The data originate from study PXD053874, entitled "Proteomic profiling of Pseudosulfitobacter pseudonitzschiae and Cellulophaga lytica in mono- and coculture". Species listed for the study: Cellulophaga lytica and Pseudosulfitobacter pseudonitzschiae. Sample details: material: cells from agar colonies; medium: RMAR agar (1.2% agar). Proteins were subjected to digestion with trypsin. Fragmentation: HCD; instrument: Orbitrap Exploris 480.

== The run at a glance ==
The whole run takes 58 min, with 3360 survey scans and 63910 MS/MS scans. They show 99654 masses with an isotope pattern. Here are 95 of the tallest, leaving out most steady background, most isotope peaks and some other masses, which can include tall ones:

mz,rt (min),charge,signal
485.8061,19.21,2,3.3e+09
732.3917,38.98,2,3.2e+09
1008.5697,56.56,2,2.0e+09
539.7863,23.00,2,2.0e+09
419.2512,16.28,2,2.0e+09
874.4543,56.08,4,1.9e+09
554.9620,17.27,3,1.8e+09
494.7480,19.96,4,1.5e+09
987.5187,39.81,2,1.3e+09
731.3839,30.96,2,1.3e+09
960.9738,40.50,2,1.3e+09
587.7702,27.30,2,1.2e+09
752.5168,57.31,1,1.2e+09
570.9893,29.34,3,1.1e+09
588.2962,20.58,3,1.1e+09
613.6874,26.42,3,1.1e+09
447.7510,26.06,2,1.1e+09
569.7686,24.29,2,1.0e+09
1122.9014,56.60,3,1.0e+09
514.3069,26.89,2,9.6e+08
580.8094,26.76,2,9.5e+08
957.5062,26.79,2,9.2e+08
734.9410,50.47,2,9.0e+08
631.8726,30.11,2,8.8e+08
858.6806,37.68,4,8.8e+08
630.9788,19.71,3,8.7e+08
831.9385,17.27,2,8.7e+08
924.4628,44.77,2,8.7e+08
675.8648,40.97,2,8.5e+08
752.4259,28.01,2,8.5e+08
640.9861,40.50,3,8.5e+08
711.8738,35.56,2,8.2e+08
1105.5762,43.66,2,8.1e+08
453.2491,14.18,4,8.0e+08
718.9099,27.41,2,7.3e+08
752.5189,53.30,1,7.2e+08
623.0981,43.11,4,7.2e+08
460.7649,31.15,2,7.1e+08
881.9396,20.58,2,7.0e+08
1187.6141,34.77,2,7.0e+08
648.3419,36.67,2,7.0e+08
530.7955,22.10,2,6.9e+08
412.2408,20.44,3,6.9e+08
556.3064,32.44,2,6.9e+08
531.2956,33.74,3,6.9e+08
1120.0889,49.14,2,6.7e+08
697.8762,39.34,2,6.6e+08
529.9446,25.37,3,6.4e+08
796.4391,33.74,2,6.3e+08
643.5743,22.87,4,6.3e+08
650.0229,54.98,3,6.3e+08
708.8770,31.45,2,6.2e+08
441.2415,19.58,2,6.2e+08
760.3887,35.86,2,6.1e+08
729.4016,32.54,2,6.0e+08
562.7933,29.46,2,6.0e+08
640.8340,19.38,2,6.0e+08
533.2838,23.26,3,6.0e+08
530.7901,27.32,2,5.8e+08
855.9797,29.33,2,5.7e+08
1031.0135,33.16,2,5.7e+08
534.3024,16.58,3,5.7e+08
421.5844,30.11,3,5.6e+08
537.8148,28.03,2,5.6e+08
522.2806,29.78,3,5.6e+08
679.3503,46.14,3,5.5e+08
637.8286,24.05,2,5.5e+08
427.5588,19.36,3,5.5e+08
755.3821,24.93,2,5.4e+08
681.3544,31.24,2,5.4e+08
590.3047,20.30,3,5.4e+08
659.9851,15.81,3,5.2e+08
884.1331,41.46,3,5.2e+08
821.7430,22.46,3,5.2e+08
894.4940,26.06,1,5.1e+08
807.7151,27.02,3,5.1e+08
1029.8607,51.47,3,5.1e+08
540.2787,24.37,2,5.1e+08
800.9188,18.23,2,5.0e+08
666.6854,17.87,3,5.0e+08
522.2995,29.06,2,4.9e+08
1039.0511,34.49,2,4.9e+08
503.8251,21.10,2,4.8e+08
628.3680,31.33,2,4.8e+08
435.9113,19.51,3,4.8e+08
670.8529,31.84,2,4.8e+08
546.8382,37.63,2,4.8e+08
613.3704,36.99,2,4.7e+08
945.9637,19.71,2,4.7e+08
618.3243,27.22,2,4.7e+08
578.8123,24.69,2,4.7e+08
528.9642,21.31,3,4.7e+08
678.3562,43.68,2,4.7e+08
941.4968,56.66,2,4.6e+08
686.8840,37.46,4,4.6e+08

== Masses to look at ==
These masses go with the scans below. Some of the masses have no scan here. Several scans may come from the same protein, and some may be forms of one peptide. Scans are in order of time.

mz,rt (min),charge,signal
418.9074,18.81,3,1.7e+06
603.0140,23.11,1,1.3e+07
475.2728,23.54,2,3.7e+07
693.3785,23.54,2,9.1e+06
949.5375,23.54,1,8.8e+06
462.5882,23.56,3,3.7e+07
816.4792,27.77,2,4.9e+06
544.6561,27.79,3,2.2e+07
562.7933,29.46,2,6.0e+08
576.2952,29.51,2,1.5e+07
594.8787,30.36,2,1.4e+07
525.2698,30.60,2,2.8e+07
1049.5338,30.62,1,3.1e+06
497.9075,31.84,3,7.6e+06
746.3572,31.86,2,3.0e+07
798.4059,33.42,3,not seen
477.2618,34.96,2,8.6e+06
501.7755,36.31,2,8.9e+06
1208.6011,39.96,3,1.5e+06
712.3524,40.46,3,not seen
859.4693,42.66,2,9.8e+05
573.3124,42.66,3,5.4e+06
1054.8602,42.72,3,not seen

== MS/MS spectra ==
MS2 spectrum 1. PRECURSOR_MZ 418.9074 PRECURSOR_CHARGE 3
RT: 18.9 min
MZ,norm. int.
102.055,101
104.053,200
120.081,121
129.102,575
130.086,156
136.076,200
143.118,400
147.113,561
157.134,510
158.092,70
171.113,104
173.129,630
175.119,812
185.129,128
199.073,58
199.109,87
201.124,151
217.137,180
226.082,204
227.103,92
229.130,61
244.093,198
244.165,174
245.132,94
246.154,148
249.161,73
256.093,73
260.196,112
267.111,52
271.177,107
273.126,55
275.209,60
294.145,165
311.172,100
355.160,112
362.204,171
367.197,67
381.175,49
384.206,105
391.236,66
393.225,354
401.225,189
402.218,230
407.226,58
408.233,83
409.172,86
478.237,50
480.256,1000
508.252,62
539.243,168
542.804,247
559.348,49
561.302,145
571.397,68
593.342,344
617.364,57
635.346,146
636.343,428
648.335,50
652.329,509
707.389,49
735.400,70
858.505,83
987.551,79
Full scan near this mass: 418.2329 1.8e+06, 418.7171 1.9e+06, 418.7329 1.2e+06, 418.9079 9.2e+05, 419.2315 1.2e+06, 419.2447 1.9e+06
What each peak is: 147.113 (y1 +K); 275.209 (y2 +K); 617.364 (y5 +NEV); 858.505 (y7 +QL); 987.551 (y8 +E); 542.804 (y9²⁺ +P); 362.204 (y9³⁺); 171.113 (b2 +GL); 129.102 (y1-H2O); 130.086 (y1-NH3); 143.118 (a2); 102.055 (immonium E)
Putative peptide: GLPEQLNEVKK 0.90
From: DUF4252 domain-containing protein (Celly_0149, F0RG24)

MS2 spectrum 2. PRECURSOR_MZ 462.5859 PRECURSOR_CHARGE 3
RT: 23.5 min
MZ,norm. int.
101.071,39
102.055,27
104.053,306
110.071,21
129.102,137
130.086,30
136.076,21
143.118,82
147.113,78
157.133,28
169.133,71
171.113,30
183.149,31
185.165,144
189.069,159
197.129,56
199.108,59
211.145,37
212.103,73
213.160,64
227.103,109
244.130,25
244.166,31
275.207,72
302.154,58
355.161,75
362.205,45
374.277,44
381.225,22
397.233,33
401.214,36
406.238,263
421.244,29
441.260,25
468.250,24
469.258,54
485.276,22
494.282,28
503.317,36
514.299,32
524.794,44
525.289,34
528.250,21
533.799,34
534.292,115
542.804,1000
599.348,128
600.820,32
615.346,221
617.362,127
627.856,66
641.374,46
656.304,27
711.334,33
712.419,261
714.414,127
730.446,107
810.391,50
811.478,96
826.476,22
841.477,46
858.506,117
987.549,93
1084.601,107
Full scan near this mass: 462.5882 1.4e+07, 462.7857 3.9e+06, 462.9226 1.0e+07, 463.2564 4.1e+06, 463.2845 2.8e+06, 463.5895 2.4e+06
Relative to scan 1, this peptide measures about 131.04 Da heavier. Shared peaks include scan 1's y1, y2, y5, y7, y8, y9²⁺ and y9³⁺. Shifted by that mass: scan 1's b2 to 302.154 (b3 here).
What each peak is: 147.113 (y1 +K); 275.207 (y2 +K); 374.277 (y3 +V); 503.317 (y4 +E); 617.362 (y5 +N); 730.446 (y6 +L); 858.506 (y7 +Q); 987.549 (y8 +E); 494.282 (y8²⁺); 1084.601 (y9 +P); 542.804 (y9²⁺); 362.205 (y9³⁺); 599.348 (y10²⁺ +L); 627.856 (y11²⁺ +G); 189.069 (b2 +MG); 302.154 (b3 +L); 528.250 (b5 +PE); 656.304 (b6 +Q); 129.102 (y1-H2O); 130.086 (y1-NH3); 841.477 (y7-NH3); 421.244 (y7-NH3²⁺); 485.276 (y8-H2O²⁺); 533.799 (y9-H2O²⁺); 534.292 (y9-NH3²⁺); 143.118 (internal GL-CO); 171.113 (internal GL); 183.149 (internal LP-CO); 199.108 (internal PE-CO); 211.145 (internal LP); 227.103 (internal PE); 355.161 (internal PEQ); 711.334 (internal PEQLNE); 101.071 (immonium Q); 102.055 (immonium E); 104.053 (immonium M)
Putative peptide: MGLPEQLNEVKK 0.99
From: DUF4252 domain-containing protein (Celly_0149, F0RG24)

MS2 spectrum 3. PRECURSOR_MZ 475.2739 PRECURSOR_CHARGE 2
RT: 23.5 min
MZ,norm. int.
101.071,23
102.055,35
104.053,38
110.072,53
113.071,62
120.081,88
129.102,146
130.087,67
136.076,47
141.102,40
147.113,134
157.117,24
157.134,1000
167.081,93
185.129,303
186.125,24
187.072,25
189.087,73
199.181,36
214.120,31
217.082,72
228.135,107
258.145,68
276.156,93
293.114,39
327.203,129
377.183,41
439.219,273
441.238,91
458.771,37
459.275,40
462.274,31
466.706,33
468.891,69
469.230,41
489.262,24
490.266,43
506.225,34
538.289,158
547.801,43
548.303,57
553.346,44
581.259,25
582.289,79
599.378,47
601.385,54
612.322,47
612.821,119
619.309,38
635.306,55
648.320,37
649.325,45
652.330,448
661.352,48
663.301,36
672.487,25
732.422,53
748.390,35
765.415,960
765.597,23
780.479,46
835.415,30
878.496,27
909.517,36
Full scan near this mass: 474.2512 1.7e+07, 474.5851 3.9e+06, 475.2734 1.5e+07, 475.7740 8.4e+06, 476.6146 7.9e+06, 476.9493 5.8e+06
What each peak is: 147.113 (y1 +K); 276.156 (y2 +E); 439.219 (y3 +Y); 538.289 (y4 +V); 652.330 (y5 +N); 765.415 (y6 +I); 878.496 (y7 +I); 185.129 (b2 +AI); 129.102 (y1-H2O); 130.087 (y1-NH3); 258.145 (y2-H2O); 635.306 (y5-NH3); 748.390 (y6-NH3); 157.134 (a2); 186.125 (internal NV-CO); 214.120 (internal NV); 228.135 (internal IN); 293.114 (internal YE); 327.203 (internal INV); 377.183 (internal NVY); 490.266 (internal INVY); 506.225 (internal NVYE); 102.055 (immonium E); 136.076 (immonium Y)
Putative peptide: AIINVYEK 0.99
From: DUF2147 domain-containing protein (Celly_0314, F0RHP0)

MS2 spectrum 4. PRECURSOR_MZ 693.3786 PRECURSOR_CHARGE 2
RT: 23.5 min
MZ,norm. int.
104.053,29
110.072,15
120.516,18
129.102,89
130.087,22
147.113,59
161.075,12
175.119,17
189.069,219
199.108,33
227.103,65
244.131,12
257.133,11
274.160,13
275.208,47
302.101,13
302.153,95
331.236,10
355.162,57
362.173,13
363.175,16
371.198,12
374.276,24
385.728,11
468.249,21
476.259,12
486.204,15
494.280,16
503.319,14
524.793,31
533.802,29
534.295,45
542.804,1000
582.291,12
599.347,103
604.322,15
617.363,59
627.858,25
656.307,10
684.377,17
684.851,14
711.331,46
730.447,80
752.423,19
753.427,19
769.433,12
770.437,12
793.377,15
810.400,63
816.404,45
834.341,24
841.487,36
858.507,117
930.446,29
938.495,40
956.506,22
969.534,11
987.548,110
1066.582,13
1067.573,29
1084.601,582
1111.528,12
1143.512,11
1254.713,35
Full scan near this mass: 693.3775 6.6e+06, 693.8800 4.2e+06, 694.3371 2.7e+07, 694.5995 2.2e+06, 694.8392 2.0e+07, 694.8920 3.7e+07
The same neutral mass as scan 2, at another charge and at about the same time. Shared peaks include that scan's y6, y7, y8, y8²⁺, y9, y9²⁺, y10²⁺ and y11²⁺.
What each peak is: 147.113 (y1 +K); 275.208 (y2 +K); 374.276 (y3 +V); 503.319 (y4 +E); 617.363 (y5 +N); 730.447 (y6 +L); 858.507 (y7 +Q); 987.548 (y8 +E); 494.280 (y8²⁺); 1084.601 (y9 +P); 542.804 (y9²⁺); 599.347 (y10²⁺ +L); 1254.713 (y11 +G); 627.858 (y11²⁺); 189.069 (b2 +MG); 302.153 (b3 +L); 656.307 (b6 +PEQ); 129.102 (y1-H2O); 130.087 (y1-NH3); 969.534 (y8-H2O); 1066.582 (y9-H2O); 1067.573 (y9-NH3); 533.802 (y9-H2O²⁺); 534.295 (y9-NH3²⁺); 161.075 (a2); 274.160 (a3); 684.377 (precursor-H2O²⁺); 199.108 (internal PE-CO); 227.103 (internal PE); 355.162 (internal PEQ); 468.249 (internal LPEQ); 582.291 (internal PEQLN); 711.331 (internal PEQLNE); 104.053 (immonium M)
Putative peptide: MGLPEQLNEVKK 0.99
From: DUF4252 domain-containing protein (Celly_0149, F0RG24)

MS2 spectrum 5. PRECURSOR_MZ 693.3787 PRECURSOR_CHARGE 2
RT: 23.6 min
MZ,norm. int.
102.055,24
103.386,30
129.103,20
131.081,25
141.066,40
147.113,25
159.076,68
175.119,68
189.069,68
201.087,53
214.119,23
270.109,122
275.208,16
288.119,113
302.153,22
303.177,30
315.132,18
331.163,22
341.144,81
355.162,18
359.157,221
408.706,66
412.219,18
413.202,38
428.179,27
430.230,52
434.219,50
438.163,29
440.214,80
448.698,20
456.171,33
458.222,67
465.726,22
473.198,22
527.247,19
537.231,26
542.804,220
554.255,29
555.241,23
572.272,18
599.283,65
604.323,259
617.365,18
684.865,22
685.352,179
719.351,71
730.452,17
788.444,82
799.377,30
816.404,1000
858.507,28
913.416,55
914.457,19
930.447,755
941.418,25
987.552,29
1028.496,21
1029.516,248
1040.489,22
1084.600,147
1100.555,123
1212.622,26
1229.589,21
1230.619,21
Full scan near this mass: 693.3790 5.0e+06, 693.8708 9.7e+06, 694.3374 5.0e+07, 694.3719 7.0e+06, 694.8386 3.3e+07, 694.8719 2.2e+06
Same precursor as scan 4 and at about the same time. Shared peaks include scan 4's y1, y2, y5, y6, y7, y8, y9 and y9²⁺.
What each peak is: 147.113 (y1 +K); 275.208 (y2 +K); 617.365 (y5 +NEV); 730.452 (y6 +L); 858.507 (y7 +Q); 987.552 (y8 +E); 1084.600 (y9 +P); 542.804 (y9²⁺); 189.069 (b2 +MG); 302.153 (b3 +L); 129.103 (y1-H2O); 684.865 (precursor-NH3²⁺); 102.055 (immonium E)
Putative peptide: MGLPEQLNEVKK 0.90
From: DUF4252 domain-containing protein (Celly_0149, F0RG24)
Probable co-eluting peptide: GTEAVNPDGLMQR (2+, m/z 694.34): 159.076 (b2); 175.119 (y1); 288.119 (b3); 303.177 (y2); 359.157 (b4); 434.219 (y3); 458.222 (b5); 572.272 (b6); 604.323 (y5); 719.351 (y6); 816.404 (y7); 930.447 (y8); 1029.516 (y9); 1100.555 (y10); 1229.589 (y11)

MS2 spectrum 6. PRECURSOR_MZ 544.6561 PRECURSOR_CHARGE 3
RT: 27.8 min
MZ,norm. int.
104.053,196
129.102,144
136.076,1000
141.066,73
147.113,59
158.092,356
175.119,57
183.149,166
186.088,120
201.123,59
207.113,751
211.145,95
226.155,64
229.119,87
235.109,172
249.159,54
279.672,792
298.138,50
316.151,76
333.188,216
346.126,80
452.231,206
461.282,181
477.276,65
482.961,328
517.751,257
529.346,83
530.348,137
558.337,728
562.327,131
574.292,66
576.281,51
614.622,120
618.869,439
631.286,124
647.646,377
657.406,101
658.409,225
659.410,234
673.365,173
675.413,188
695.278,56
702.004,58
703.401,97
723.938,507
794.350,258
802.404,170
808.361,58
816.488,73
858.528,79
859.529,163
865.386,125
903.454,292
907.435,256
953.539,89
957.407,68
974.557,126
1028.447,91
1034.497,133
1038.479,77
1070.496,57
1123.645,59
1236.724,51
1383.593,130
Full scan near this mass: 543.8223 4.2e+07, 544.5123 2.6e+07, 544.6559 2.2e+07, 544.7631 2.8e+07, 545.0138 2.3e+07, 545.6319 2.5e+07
What each peak is: 147.113 (y1 +K); 703.401 (y6); 953.539 (y8 +HI); 477.276 (y8²⁺); 1123.645 (y10 +GL); 562.327 (y10²⁺); 1236.724 (y11 +L); 618.869 (y11²⁺); 675.413 (y12²⁺ +I); 723.938 (y13²⁺ +P); 482.961 (y13³⁺); 186.088 (b2 +NA); 129.102 (y1-H2O); 158.092 (a2)
Putative peptide: NAPILGLHIIKDAEK 0.99
From: DUF2147 domain-containing protein (Celly_0314, F0RHP0)

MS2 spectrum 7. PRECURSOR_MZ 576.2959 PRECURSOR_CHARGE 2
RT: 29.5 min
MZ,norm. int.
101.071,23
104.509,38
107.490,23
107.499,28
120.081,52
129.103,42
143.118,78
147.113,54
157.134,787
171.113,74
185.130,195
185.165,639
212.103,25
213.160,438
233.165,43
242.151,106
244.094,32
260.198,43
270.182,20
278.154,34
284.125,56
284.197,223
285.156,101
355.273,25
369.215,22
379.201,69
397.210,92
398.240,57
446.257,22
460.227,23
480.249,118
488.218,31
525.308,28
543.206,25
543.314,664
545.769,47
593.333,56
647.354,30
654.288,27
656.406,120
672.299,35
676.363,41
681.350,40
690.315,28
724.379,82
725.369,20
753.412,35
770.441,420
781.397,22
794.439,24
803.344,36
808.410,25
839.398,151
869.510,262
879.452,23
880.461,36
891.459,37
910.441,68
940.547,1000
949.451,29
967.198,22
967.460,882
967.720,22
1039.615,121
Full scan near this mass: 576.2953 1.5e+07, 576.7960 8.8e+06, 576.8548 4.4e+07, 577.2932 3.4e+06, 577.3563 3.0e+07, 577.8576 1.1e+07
What each peak is: 147.113 (y1 +K); 278.154 (y2 +M); 379.201 (y3 +T); 480.249 (y4 +T); 593.333 (y5 +L); 724.379 (y6 +M); 839.398 (y7 +D); 910.441 (y8 +A); 967.460 (y9 +G); 185.130 (b2 +AI); 242.151 (b3 +G); 129.103 (y1-H2O); 949.451 (y9-H2O); 157.134 (a2); 244.094 (internal GAD)
Putative peptide: AIGADMLTTMK 0.99
From: DUF4252 domain-containing protein (Celly_0149, F0RG24)
Probable co-eluting peptide: IVAVNLPGEIK (2+, m/z 576.85): 213.160 (b2); 260.198 (y2); 284.197 (b3); 543.314 (y5); 770.441 (y7); 869.510 (y8); 940.547 (y9); 1039.615 (y10)

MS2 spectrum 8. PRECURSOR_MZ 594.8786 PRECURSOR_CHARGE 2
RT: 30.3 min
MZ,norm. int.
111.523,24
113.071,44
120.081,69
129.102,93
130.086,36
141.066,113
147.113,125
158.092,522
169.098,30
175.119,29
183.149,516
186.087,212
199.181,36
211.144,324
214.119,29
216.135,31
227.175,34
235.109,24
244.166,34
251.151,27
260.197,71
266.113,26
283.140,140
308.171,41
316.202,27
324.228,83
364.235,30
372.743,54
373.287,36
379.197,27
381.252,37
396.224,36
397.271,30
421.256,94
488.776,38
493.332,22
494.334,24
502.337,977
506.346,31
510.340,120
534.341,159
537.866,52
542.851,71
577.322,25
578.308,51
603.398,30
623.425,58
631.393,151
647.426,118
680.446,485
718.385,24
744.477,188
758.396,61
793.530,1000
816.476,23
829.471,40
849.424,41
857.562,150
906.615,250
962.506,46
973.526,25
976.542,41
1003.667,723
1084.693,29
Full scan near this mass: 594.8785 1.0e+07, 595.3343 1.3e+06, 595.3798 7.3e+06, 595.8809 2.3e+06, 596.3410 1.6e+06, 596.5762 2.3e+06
Relative to scan 6, the neutral mass is about 443.20 Da lighter. Recurring here: that scan's b2 and y1. Shifted by that mass, divided by the ion's charge: that scan's y6 to 260.197 (y2 here), y8 to 510.340 (y4 here), y10 to 680.446 (y6 here), y11 to 793.530 (y7 here), y11²⁺ to 397.271 (y7²⁺ here).
What each peak is: 147.113 (y1 +K); 260.197 (y2 +I); 510.340 (y4 +HI); 623.425 (y5 +L); 680.446 (y6 +G); 793.530 (y7 +L); 397.271 (y7²⁺); 906.615 (y8 +I); 1003.667 (y9 +P); 502.337 (y9²⁺); 186.087 (b2 +NA); 283.140 (b3 +P); 396.224 (b4 +I); 816.476 (b8); 129.102 (y1-H2O); 130.086 (y1-NH3); 266.113 (b3-NH3); 379.197 (b4-NH3); 158.092 (a2); 169.098 (internal AP); 183.149 (internal PI-CO); 199.181 (internal IL-CO); 211.144 (internal PI); 227.175 (internal IL); 251.151 (internal LH); 308.171 (internal GLH); 324.228 (internal PIL); 364.235 (internal LHI); 381.252 (internal PILG); 421.256 (internal LGLH); 494.334 (internal PILGL); 631.393 (internal PILGLH)
Putative peptide: NAPILGLHIIK 0.99
From: DUF2147 domain-containing protein (Celly_0314, F0RHP0)

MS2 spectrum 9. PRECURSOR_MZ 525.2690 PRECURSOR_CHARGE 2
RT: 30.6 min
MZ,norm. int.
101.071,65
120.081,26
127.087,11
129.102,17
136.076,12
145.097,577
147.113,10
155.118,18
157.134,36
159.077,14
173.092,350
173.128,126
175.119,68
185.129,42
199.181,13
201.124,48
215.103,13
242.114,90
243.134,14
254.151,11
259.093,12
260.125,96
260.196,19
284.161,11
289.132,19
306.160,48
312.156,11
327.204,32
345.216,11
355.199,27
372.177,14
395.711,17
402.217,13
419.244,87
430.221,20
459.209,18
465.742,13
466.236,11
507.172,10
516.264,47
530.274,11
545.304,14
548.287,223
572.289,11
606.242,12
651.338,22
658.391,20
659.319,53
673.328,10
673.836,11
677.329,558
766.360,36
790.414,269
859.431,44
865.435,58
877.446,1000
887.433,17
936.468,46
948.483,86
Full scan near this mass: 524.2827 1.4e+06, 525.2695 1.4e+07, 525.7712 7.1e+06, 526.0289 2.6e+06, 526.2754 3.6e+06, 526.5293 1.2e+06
What each peak is: 175.119 (y1 +R); 306.160 (y2 +M); 419.244 (y3 +L); 548.287 (y4 +E); 677.329 (y5 +E); 790.414 (y6 +L); 395.711 (y6²⁺); 877.446 (y7 +S); 948.483 (y8 +A); 173.092 (b2 +TA); 260.125 (b3 +S); 289.132 (y2-NH3); 402.217 (y3-NH3); 530.274 (y4-H2O); 659.319 (y5-H2O); 859.431 (y7-H2O); 430.221 (y7-H2O²⁺); 465.742 (y8-H2O²⁺); 466.236 (y8-NH3²⁺); 242.114 (b3-H2O); 355.199 (b4-H2O); 145.097 (a2); 516.264 (precursor-H2O²⁺); 159.077 (internal AS); 173.128 (internal SL-CO); 201.124 (internal SL); 243.134 (internal LE); 259.093 (internal EE); 372.177 (internal LEE); 459.209 (internal SLEE)
Putative peptide: TASLEELMR 0.99
From: DUF4252 domain-containing protein (Celly_0149, F0RG24)

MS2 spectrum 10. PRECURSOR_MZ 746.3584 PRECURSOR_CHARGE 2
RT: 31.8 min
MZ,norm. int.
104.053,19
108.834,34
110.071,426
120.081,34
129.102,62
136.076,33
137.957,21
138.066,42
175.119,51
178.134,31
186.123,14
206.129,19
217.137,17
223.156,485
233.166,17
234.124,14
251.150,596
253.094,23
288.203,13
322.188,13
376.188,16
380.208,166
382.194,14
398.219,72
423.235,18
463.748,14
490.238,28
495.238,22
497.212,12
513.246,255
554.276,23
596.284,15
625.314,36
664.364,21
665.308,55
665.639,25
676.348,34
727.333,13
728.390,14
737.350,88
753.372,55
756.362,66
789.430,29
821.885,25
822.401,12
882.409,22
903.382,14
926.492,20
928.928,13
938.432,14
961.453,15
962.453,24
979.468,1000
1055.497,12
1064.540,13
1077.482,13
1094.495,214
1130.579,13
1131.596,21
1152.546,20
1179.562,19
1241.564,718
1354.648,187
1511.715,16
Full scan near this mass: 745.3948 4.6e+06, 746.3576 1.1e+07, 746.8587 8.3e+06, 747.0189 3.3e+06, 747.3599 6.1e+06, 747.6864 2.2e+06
What each peak is: 175.119 (y1 +R); 322.188 (y2 +F); 423.235 (y3 +T); 554.276 (y4 +M); 625.314 (y5 +A); 753.372 (y6 +Q); 882.409 (y7 +E); 979.468 (y8 +P); 490.238 (y8²⁺); 1094.495 (y9 +D); 1241.564 (y10 +F); 1354.648 (y11 +L); 251.150 (b2 +HL); 398.219 (b3 +F); 513.246 (b4 +D); 938.432 (b8); 961.453 (y8-H2O); 380.208 (b3-H2O); 495.238 (b4-H2O); 223.156 (a2); 737.350 (precursor-H2O²⁺); 376.188 (internal LFD); 104.053 (immonium M); 110.071 (immonium H); 120.081 (immonium F)
Putative peptide: HLFDPEQAMTFR 0.99
From: DUF2147 domain-containing protein (Celly_0314, F0RHP0)

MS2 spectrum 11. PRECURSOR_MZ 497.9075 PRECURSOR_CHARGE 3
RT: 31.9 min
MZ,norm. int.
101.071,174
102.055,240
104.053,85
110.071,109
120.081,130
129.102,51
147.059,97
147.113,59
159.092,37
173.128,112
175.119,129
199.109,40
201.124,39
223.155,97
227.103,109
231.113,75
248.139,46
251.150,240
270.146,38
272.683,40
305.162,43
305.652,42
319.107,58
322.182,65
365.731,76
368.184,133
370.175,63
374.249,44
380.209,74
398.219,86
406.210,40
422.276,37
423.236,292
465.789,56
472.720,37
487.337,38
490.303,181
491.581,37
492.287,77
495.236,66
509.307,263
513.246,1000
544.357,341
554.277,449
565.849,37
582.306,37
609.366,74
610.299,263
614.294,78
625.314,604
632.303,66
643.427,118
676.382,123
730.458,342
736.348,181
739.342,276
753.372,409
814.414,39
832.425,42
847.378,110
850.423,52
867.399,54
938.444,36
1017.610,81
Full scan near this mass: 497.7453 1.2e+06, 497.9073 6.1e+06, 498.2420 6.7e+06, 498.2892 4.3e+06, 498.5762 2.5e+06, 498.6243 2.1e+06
The same neutral mass as scan 10, in a different charge state and at about the same time. Shared peaks include that scan's b3, b4, b8, y1, y3, y4, y5 and y6.
What each peak is: 175.119 (y1 +R); 423.236 (y3 +TF); 554.277 (y4 +M); 625.314 (y5 +A); 753.372 (y6 +Q); 251.150 (b2 +HL); 398.219 (b3 +F); 513.246 (b4 +D); 610.299 (b5 +P); 305.652 (b5²⁺); 739.342 (b6 +E); 370.175 (b6²⁺); 867.399 (b7 +Q); 938.444 (b8 +A); 305.162 (y2-NH3); 406.210 (y3-NH3); 736.348 (y6-NH3); 368.184 (y6-H2O²⁺); 380.209 (b3-H2O); 495.236 (b4-H2O); 223.155 (a2); 582.306 (a5); 199.109 (internal PE-CO); 227.103 (internal PE); 101.071 (immonium Q); 102.055 (immonium E); 104.053 (immonium M); 110.071 (immonium H); 120.081 (immonium F)
Putative peptide: HLFDPEQAMTFR 0.99
From: DUF2147 domain-containing protein (Celly_0314, F0RHP0)
Probable co-eluting peptide: QFSISSISVGLAKR (3+, m/z 498.29): 374.249 (y3); 487.337 (y4); 544.357 (y5); 643.427 (y6); 730.458 (y7); 1017.610 (y10)

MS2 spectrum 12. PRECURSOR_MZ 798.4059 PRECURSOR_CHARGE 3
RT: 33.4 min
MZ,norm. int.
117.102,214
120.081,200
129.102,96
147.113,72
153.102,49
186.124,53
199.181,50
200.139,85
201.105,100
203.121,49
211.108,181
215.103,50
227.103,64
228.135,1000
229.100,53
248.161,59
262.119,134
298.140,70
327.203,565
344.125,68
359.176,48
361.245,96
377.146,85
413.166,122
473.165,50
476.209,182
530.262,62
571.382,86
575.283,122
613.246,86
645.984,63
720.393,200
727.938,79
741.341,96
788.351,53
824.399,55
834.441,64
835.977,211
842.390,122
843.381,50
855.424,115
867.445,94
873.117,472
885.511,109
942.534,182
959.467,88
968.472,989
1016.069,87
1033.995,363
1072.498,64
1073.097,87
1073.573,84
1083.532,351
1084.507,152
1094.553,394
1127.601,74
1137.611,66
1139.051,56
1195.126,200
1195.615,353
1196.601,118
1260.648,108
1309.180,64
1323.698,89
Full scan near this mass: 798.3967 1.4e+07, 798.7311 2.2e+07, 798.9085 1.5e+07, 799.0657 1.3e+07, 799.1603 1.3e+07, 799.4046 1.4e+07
What each peak is: none
Putative peptide: unassigned

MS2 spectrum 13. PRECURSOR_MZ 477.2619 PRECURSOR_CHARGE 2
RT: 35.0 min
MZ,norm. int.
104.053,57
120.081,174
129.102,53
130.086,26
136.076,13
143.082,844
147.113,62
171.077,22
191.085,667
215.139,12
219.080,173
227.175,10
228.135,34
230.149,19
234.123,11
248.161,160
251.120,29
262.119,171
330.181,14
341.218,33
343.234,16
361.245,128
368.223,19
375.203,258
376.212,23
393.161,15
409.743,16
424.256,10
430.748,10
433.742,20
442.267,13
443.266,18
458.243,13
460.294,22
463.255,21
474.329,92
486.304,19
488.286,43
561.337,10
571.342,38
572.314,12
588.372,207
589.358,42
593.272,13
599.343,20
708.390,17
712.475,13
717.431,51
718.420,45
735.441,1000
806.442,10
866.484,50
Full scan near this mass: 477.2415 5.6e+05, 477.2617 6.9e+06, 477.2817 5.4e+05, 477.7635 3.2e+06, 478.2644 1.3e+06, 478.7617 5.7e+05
What each peak is: 147.113 (y1 +K); 248.161 (y2 +T); 361.245 (y3 +L); 474.329 (y4 +L); 588.372 (y5 +N); 735.441 (y6 +F); 368.223 (y6²⁺); 866.484 (y7 +M); 433.742 (y7²⁺); 219.080 (b2 +SM); 593.272 (b5 +FNL); 129.102 (y1-H2O); 130.086 (y1-NH3); 230.149 (y2-H2O); 343.234 (y3-H2O); 571.342 (y5-NH3); 717.431 (y6-H2O); 718.420 (y6-NH3); 191.085 (a2); 215.139 (internal LT); 227.175 (internal LL); 228.135 (internal NL); 234.123 (internal FN-CO); 262.119 (internal FN); 341.218 (internal NLL); 375.203 (internal FNL); 393.161 (internal MFN); 442.267 (internal NLLT); 488.286 (internal FNLL); 104.053 (immonium M); 120.081 (immonium F)
Putative peptide: SMFNLLTK 0.99
From: DUF4252 domain-containing protein (Celly_0149, F0RG24)

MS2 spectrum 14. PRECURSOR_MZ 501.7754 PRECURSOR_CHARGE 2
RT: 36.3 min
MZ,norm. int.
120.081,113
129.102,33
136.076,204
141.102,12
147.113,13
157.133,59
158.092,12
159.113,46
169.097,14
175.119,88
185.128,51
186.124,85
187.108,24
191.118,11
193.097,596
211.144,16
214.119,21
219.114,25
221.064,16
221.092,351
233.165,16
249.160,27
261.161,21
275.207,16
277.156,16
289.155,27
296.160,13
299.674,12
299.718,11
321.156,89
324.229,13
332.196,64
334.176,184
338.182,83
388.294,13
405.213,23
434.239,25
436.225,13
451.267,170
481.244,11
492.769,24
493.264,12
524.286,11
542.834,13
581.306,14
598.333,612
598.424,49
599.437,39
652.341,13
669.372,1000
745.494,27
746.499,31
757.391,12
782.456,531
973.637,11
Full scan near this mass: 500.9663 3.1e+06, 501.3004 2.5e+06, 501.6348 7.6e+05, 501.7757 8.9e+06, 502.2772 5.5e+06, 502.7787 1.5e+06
What each peak is: 175.119 (y1 +R); 338.182 (y2 +Y); 451.267 (y3 +I); 598.333 (y4 +F); 299.674 (y4²⁺); 669.372 (y5 +A); 782.456 (y6 +L); 221.092 (b2 +GY); 334.176 (b3 +L); 405.213 (b4 +A); 158.092 (y1-NH3); 321.156 (y2-NH3); 434.239 (y3-NH3); 581.306 (y4-NH3); 652.341 (y5-NH3); 193.097 (a2); 492.769 (precursor-H2O²⁺); 493.264 (precursor-NH3²⁺); 157.133 (internal LA-CO); 185.128 (internal LA); 191.118 (internal AF-CO); 219.114 (internal AF); 233.165 (internal FI-CO); 249.160 (internal YL-CO); 261.161 (internal FI); 277.156 (internal YL); 332.196 (internal LAF); 120.081 (immonium F); 136.076 (immonium Y)
Putative peptide: GYLAFIYR 0.99
From: DUF2147 domain-containing protein (Celly_0314, F0RHP0)

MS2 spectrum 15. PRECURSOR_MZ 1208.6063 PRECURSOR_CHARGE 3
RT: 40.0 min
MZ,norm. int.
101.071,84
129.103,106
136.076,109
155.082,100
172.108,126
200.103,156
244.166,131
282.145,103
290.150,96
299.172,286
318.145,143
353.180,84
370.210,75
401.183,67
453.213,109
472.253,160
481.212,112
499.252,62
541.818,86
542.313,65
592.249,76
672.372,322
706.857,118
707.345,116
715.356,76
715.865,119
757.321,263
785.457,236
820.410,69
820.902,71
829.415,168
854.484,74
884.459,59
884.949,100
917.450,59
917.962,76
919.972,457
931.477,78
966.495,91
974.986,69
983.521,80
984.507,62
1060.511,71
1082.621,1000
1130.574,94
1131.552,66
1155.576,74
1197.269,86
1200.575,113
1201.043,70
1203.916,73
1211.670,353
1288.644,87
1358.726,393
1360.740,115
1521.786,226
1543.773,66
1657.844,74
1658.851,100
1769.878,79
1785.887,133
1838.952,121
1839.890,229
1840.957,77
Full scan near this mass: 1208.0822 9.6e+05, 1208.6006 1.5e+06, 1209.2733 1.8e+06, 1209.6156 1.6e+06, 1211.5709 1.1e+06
What each peak is: 244.166 (y2 +PK); 472.253 (y4 +NN); 672.372 (y6 +SL); 785.457 (y7 +I); 1082.621 (y10 +PTV); 541.818 (y10²⁺); 1211.670 (y11 +E); 1358.726 (y12 +F); 1521.786 (y13 +Y); 1838.952 (y16 +PGY); 919.972 (y16²⁺); 200.103 (b2 +QA); 299.172 (b3 +V); 370.210 (b4 +A); 499.252 (b5 +E); 854.484 (b9); 983.521 (b10 +E); 1130.574 (b11 +F); 715.356 (b15²⁺); 1657.844 (b17 +LD); 829.415 (b17²⁺); 1785.887 (b18 +Q); 129.103 (y1-H2O); 974.986 (y17-H2O²⁺); 282.145 (b3-NH3); 353.180 (b4-NH3); 966.495 (b10-NH3); 706.857 (b15-NH3²⁺); 820.410 (b17-H2O²⁺); 820.902 (b17-NH3²⁺); 101.071 (a1); 172.108 (a2); 155.082 (internal PG); 318.145 (internal PGY); 481.212 (internal PGYY); 757.321 (internal PGYYFE); 136.076 (immonium Y); 1658.851 (b17 13C)
Putative peptide: QAVAEGGKIEFGGNALDQPGYYFEPTVISLNNPK 0.99
From: Aldehyde Dehydrogenase (Celly_1806, F0RBZ5)

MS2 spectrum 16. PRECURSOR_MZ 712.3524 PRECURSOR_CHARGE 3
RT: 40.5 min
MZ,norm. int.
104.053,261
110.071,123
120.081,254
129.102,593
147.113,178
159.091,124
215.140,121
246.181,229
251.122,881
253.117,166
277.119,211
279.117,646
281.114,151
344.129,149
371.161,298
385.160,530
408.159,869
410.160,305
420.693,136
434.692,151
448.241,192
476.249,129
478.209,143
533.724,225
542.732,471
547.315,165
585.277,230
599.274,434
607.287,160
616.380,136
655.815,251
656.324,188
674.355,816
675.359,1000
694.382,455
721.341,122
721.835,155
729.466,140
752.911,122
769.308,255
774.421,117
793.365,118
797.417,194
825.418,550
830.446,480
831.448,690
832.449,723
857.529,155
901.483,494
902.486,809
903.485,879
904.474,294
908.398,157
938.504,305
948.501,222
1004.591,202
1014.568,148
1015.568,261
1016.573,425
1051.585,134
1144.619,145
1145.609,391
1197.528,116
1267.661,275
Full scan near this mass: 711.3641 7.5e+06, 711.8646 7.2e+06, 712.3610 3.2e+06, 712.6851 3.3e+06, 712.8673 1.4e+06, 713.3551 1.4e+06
What each peak is: 147.113 (y1 +K); 246.181 (y2 +V); 448.241 (y4 +SD); 547.315 (y5 +V); 694.382 (y6 +F); 825.418 (y7 +M); 938.504 (y8 +L); 1051.585 (y9 +L); 1267.661 (y11 +SE); 769.308 (b7); 385.160 (b7²⁺); 434.692 (b8²⁺ +V); 478.209 (b9²⁺ +S); 542.732 (b10²⁺ +E); 1197.528 (b11 +L); 599.274 (b11²⁺); 655.815 (b12²⁺ +L); 721.341 (b13²⁺ +M); 129.102 (y1-H2O); 675.359 (y12-NH3²⁺); 371.161 (b4-NH3); 533.724 (b10-H2O²⁺); 104.053 (immonium M); 110.071 (immonium H); 120.081 (immonium F)
Putative peptide: SGKDEDHVSELLMFVSDVK 0.99
From: DUF4252 domain-containing protein (Celly_0149, F0RG24)

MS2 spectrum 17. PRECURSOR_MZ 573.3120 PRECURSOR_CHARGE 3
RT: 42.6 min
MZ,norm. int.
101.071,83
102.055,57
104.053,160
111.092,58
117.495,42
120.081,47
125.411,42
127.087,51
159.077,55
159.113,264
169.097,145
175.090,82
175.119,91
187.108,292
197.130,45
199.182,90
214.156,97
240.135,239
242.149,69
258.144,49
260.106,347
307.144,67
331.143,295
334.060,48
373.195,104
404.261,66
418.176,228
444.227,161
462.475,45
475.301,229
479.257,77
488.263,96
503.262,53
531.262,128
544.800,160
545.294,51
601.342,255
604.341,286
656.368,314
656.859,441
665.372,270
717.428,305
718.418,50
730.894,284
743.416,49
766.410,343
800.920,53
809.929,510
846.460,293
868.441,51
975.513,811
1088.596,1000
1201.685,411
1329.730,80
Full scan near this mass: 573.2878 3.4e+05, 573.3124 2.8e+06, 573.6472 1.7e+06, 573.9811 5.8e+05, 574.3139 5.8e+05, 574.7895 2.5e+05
What each peak is: 175.119 (y1 +R); 404.261 (y3 +TK); 475.301 (y4 +A); 604.341 (y5 +E); 717.428 (y6 +L); 846.460 (y7 +E); 975.513 (y8 +E); 488.263 (y8²⁺); 1088.596 (y9 +I); 544.800 (y9²⁺); 1201.685 (y10 +I); 601.342 (y10²⁺); 1329.730 (y11 +Q); 665.372 (y11²⁺); 730.894 (y12²⁺ +M); 766.410 (y13²⁺ +A); 809.929 (y14²⁺ +S); 187.108 (b2 +VS); 258.144 (b3 +A); 743.416 (b7); 479.257 (y8-H2O²⁺); 656.368 (y11-H2O²⁺); 656.859 (y11-NH3²⁺); 800.920 (y14-H2O²⁺); 169.097 (b2-H2O); 240.135 (b3-H2O); 159.113 (a2); 159.077 (internal SA); 214.156 (internal QI-CO); 242.149 (internal QI); 260.106 (internal MQ); 331.143 (internal AMQ); 418.176 (internal SAMQ); 444.227 (internal AMQI); 101.071 (immonium Q); 102.055 (immonium E); 104.053 (immonium M)
Putative peptide: VSAMQIIEELEATKR 0.99
From: Anthranilate synthase (Celly_3018, F0RCV3)

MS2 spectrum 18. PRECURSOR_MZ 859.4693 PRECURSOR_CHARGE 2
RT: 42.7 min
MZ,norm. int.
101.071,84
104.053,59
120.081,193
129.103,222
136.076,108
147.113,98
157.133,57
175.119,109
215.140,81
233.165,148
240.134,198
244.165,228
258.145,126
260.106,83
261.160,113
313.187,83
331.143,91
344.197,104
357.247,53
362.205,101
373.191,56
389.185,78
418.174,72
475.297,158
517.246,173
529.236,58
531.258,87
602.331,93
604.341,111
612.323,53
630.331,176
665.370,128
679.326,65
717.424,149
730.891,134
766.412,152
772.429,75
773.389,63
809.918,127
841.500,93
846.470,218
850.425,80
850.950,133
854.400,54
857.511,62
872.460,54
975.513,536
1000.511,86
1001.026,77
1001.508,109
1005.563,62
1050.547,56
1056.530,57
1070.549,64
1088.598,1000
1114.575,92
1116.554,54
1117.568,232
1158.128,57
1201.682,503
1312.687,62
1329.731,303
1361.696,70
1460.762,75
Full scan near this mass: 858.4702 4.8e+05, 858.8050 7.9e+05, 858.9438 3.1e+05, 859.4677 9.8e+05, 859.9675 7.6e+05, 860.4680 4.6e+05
Same neutral mass as scan 17, in a different charge state and at about the same time. Shared peaks include scan 17's y8, y9, y10, y11, y11²⁺, y12²⁺, y13²⁺ and y14²⁺.
What each peak is: 175.119 (y1 +R); 475.297 (y4 +ATK); 604.341 (y5 +E); 717.424 (y6 +L); 846.470 (y7 +E); 975.513 (y8 +E); 1088.598 (y9 +I); 1201.682 (y10 +I); 1329.731 (y11 +Q); 665.370 (y11²⁺); 1460.762 (y12 +M); 730.891 (y12²⁺); 766.412 (y13²⁺ +A); 809.918 (y14²⁺ +S); 258.145 (b3 +VSA); 389.185 (b4 +M); 517.246 (b5 +Q); 630.331 (b6 +I); 872.460 (b8 +IE); 1001.508 (b9 +E); 1114.575 (b10 +L); 240.134 (b3-H2O); 612.323 (b6-H2O); 602.331 (a6); 850.950 (precursor-NH3²⁺); 260.106 (internal MQ); 331.143 (internal AMQ); 373.191 (internal MQI); 418.174 (internal SAMQ); 101.071 (immonium Q); 104.053 (immonium M)
Putative peptide: VSAMQIIEELEATKR 0.90
From: Anthranilate synthase (Celly_3018, F0RCV3)

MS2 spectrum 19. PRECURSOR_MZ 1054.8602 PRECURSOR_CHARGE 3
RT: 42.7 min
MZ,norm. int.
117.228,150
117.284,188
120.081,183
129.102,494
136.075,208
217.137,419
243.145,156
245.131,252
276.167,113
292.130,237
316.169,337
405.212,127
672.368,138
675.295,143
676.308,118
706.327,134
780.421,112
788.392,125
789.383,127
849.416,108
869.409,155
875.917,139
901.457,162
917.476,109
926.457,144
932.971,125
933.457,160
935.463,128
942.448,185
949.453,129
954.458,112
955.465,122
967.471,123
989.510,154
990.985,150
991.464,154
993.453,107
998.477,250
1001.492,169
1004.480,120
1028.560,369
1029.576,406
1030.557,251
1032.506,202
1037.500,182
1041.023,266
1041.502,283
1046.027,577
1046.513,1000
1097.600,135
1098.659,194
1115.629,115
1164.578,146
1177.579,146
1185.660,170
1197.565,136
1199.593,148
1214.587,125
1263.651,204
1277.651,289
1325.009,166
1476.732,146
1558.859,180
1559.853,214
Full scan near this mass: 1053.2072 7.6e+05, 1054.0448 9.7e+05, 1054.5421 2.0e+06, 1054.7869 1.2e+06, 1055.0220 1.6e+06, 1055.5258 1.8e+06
What each peak is: none
Putative peptide: unidentified

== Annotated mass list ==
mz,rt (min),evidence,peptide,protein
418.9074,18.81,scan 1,GLPEQLNEVKK,DUF4252 domain-containing protein (F0RG24)
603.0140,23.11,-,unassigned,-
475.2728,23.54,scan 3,AIINVYEK,DUF2147 domain-containing protein (F0RHP0)
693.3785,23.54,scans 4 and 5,MGLPEQLNEVKK,DUF4252 domain-containing protein (F0RG24)
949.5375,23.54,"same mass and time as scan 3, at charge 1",AIINVYEK,DUF2147 domain-containing protein (F0RHP0)
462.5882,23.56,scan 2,MGLPEQLNEVKK,DUF4252 domain-containing protein (F0RG24)
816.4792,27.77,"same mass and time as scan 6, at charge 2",NAPILGLHIIKDAEK,DUF2147 domain-containing protein (F0RHP0)
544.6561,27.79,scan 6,NAPILGLHIIKDAEK,DUF2147 domain-containing protein (F0RHP0)
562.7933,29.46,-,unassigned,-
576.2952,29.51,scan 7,AIGADMLTTMK,DUF4252 domain-containing protein (F0RG24)
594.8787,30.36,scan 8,NAPILGLHIIK,DUF2147 domain-containing protein (F0RHP0)
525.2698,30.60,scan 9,TASLEELMR,DUF4252 domain-containing protein (F0RG24)
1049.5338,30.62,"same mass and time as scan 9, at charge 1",TASLEELMR,DUF4252 domain-containing protein (F0RG24)
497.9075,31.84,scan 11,HLFDPEQAMTFR,DUF2147 domain-containing protein (F0RHP0)
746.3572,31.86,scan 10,HLFDPEQAMTFR,DUF2147 domain-containing protein (F0RHP0)
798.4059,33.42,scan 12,unassigned,-
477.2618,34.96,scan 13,SMFNLLTK,DUF4252 domain-containing protein (F0RG24)
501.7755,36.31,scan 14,GYLAFIYR,DUF2147 domain-containing protein (F0RHP0)
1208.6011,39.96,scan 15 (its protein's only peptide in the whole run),QAVAEGGKIEFGGNALDQPGYYFEPTVISLNNPK,Aldehyde Dehydrogenase (F0RBZ5) (rests on one peptide)
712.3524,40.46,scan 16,SGKDEDHVSELLMFVSDVK,DUF4252 domain-containing protein (F0RG24)
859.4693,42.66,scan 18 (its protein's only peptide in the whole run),VSAMQIIEELEATKR,Anthranilate synthase (F0RCV3) (rests on one peptide)
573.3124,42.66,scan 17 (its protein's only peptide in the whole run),VSAMQIIEELEATKR,Anthranilate synthase (F0RCV3) (rests on one peptide)
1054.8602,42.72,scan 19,unassigned,-

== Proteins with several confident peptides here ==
- Scans 1, 2, 4, 5, 7, 9, 13 and 16: 6 peptides of DUF4252 domain-containing protein (Celly_0149, F0RG24). These scans cover residues 40-47, 79-89, 94-102, 116-134 and 166-177 of its 177 residues.
- Scans 3, 6, 8, 10, 11 and 14: 5 peptides of DUF2147 domain-containing protein (Celly_0314, F0RHP0). These scans cover residues 41-48, 78-92, 102-113 and 130-137 of its 146 residues.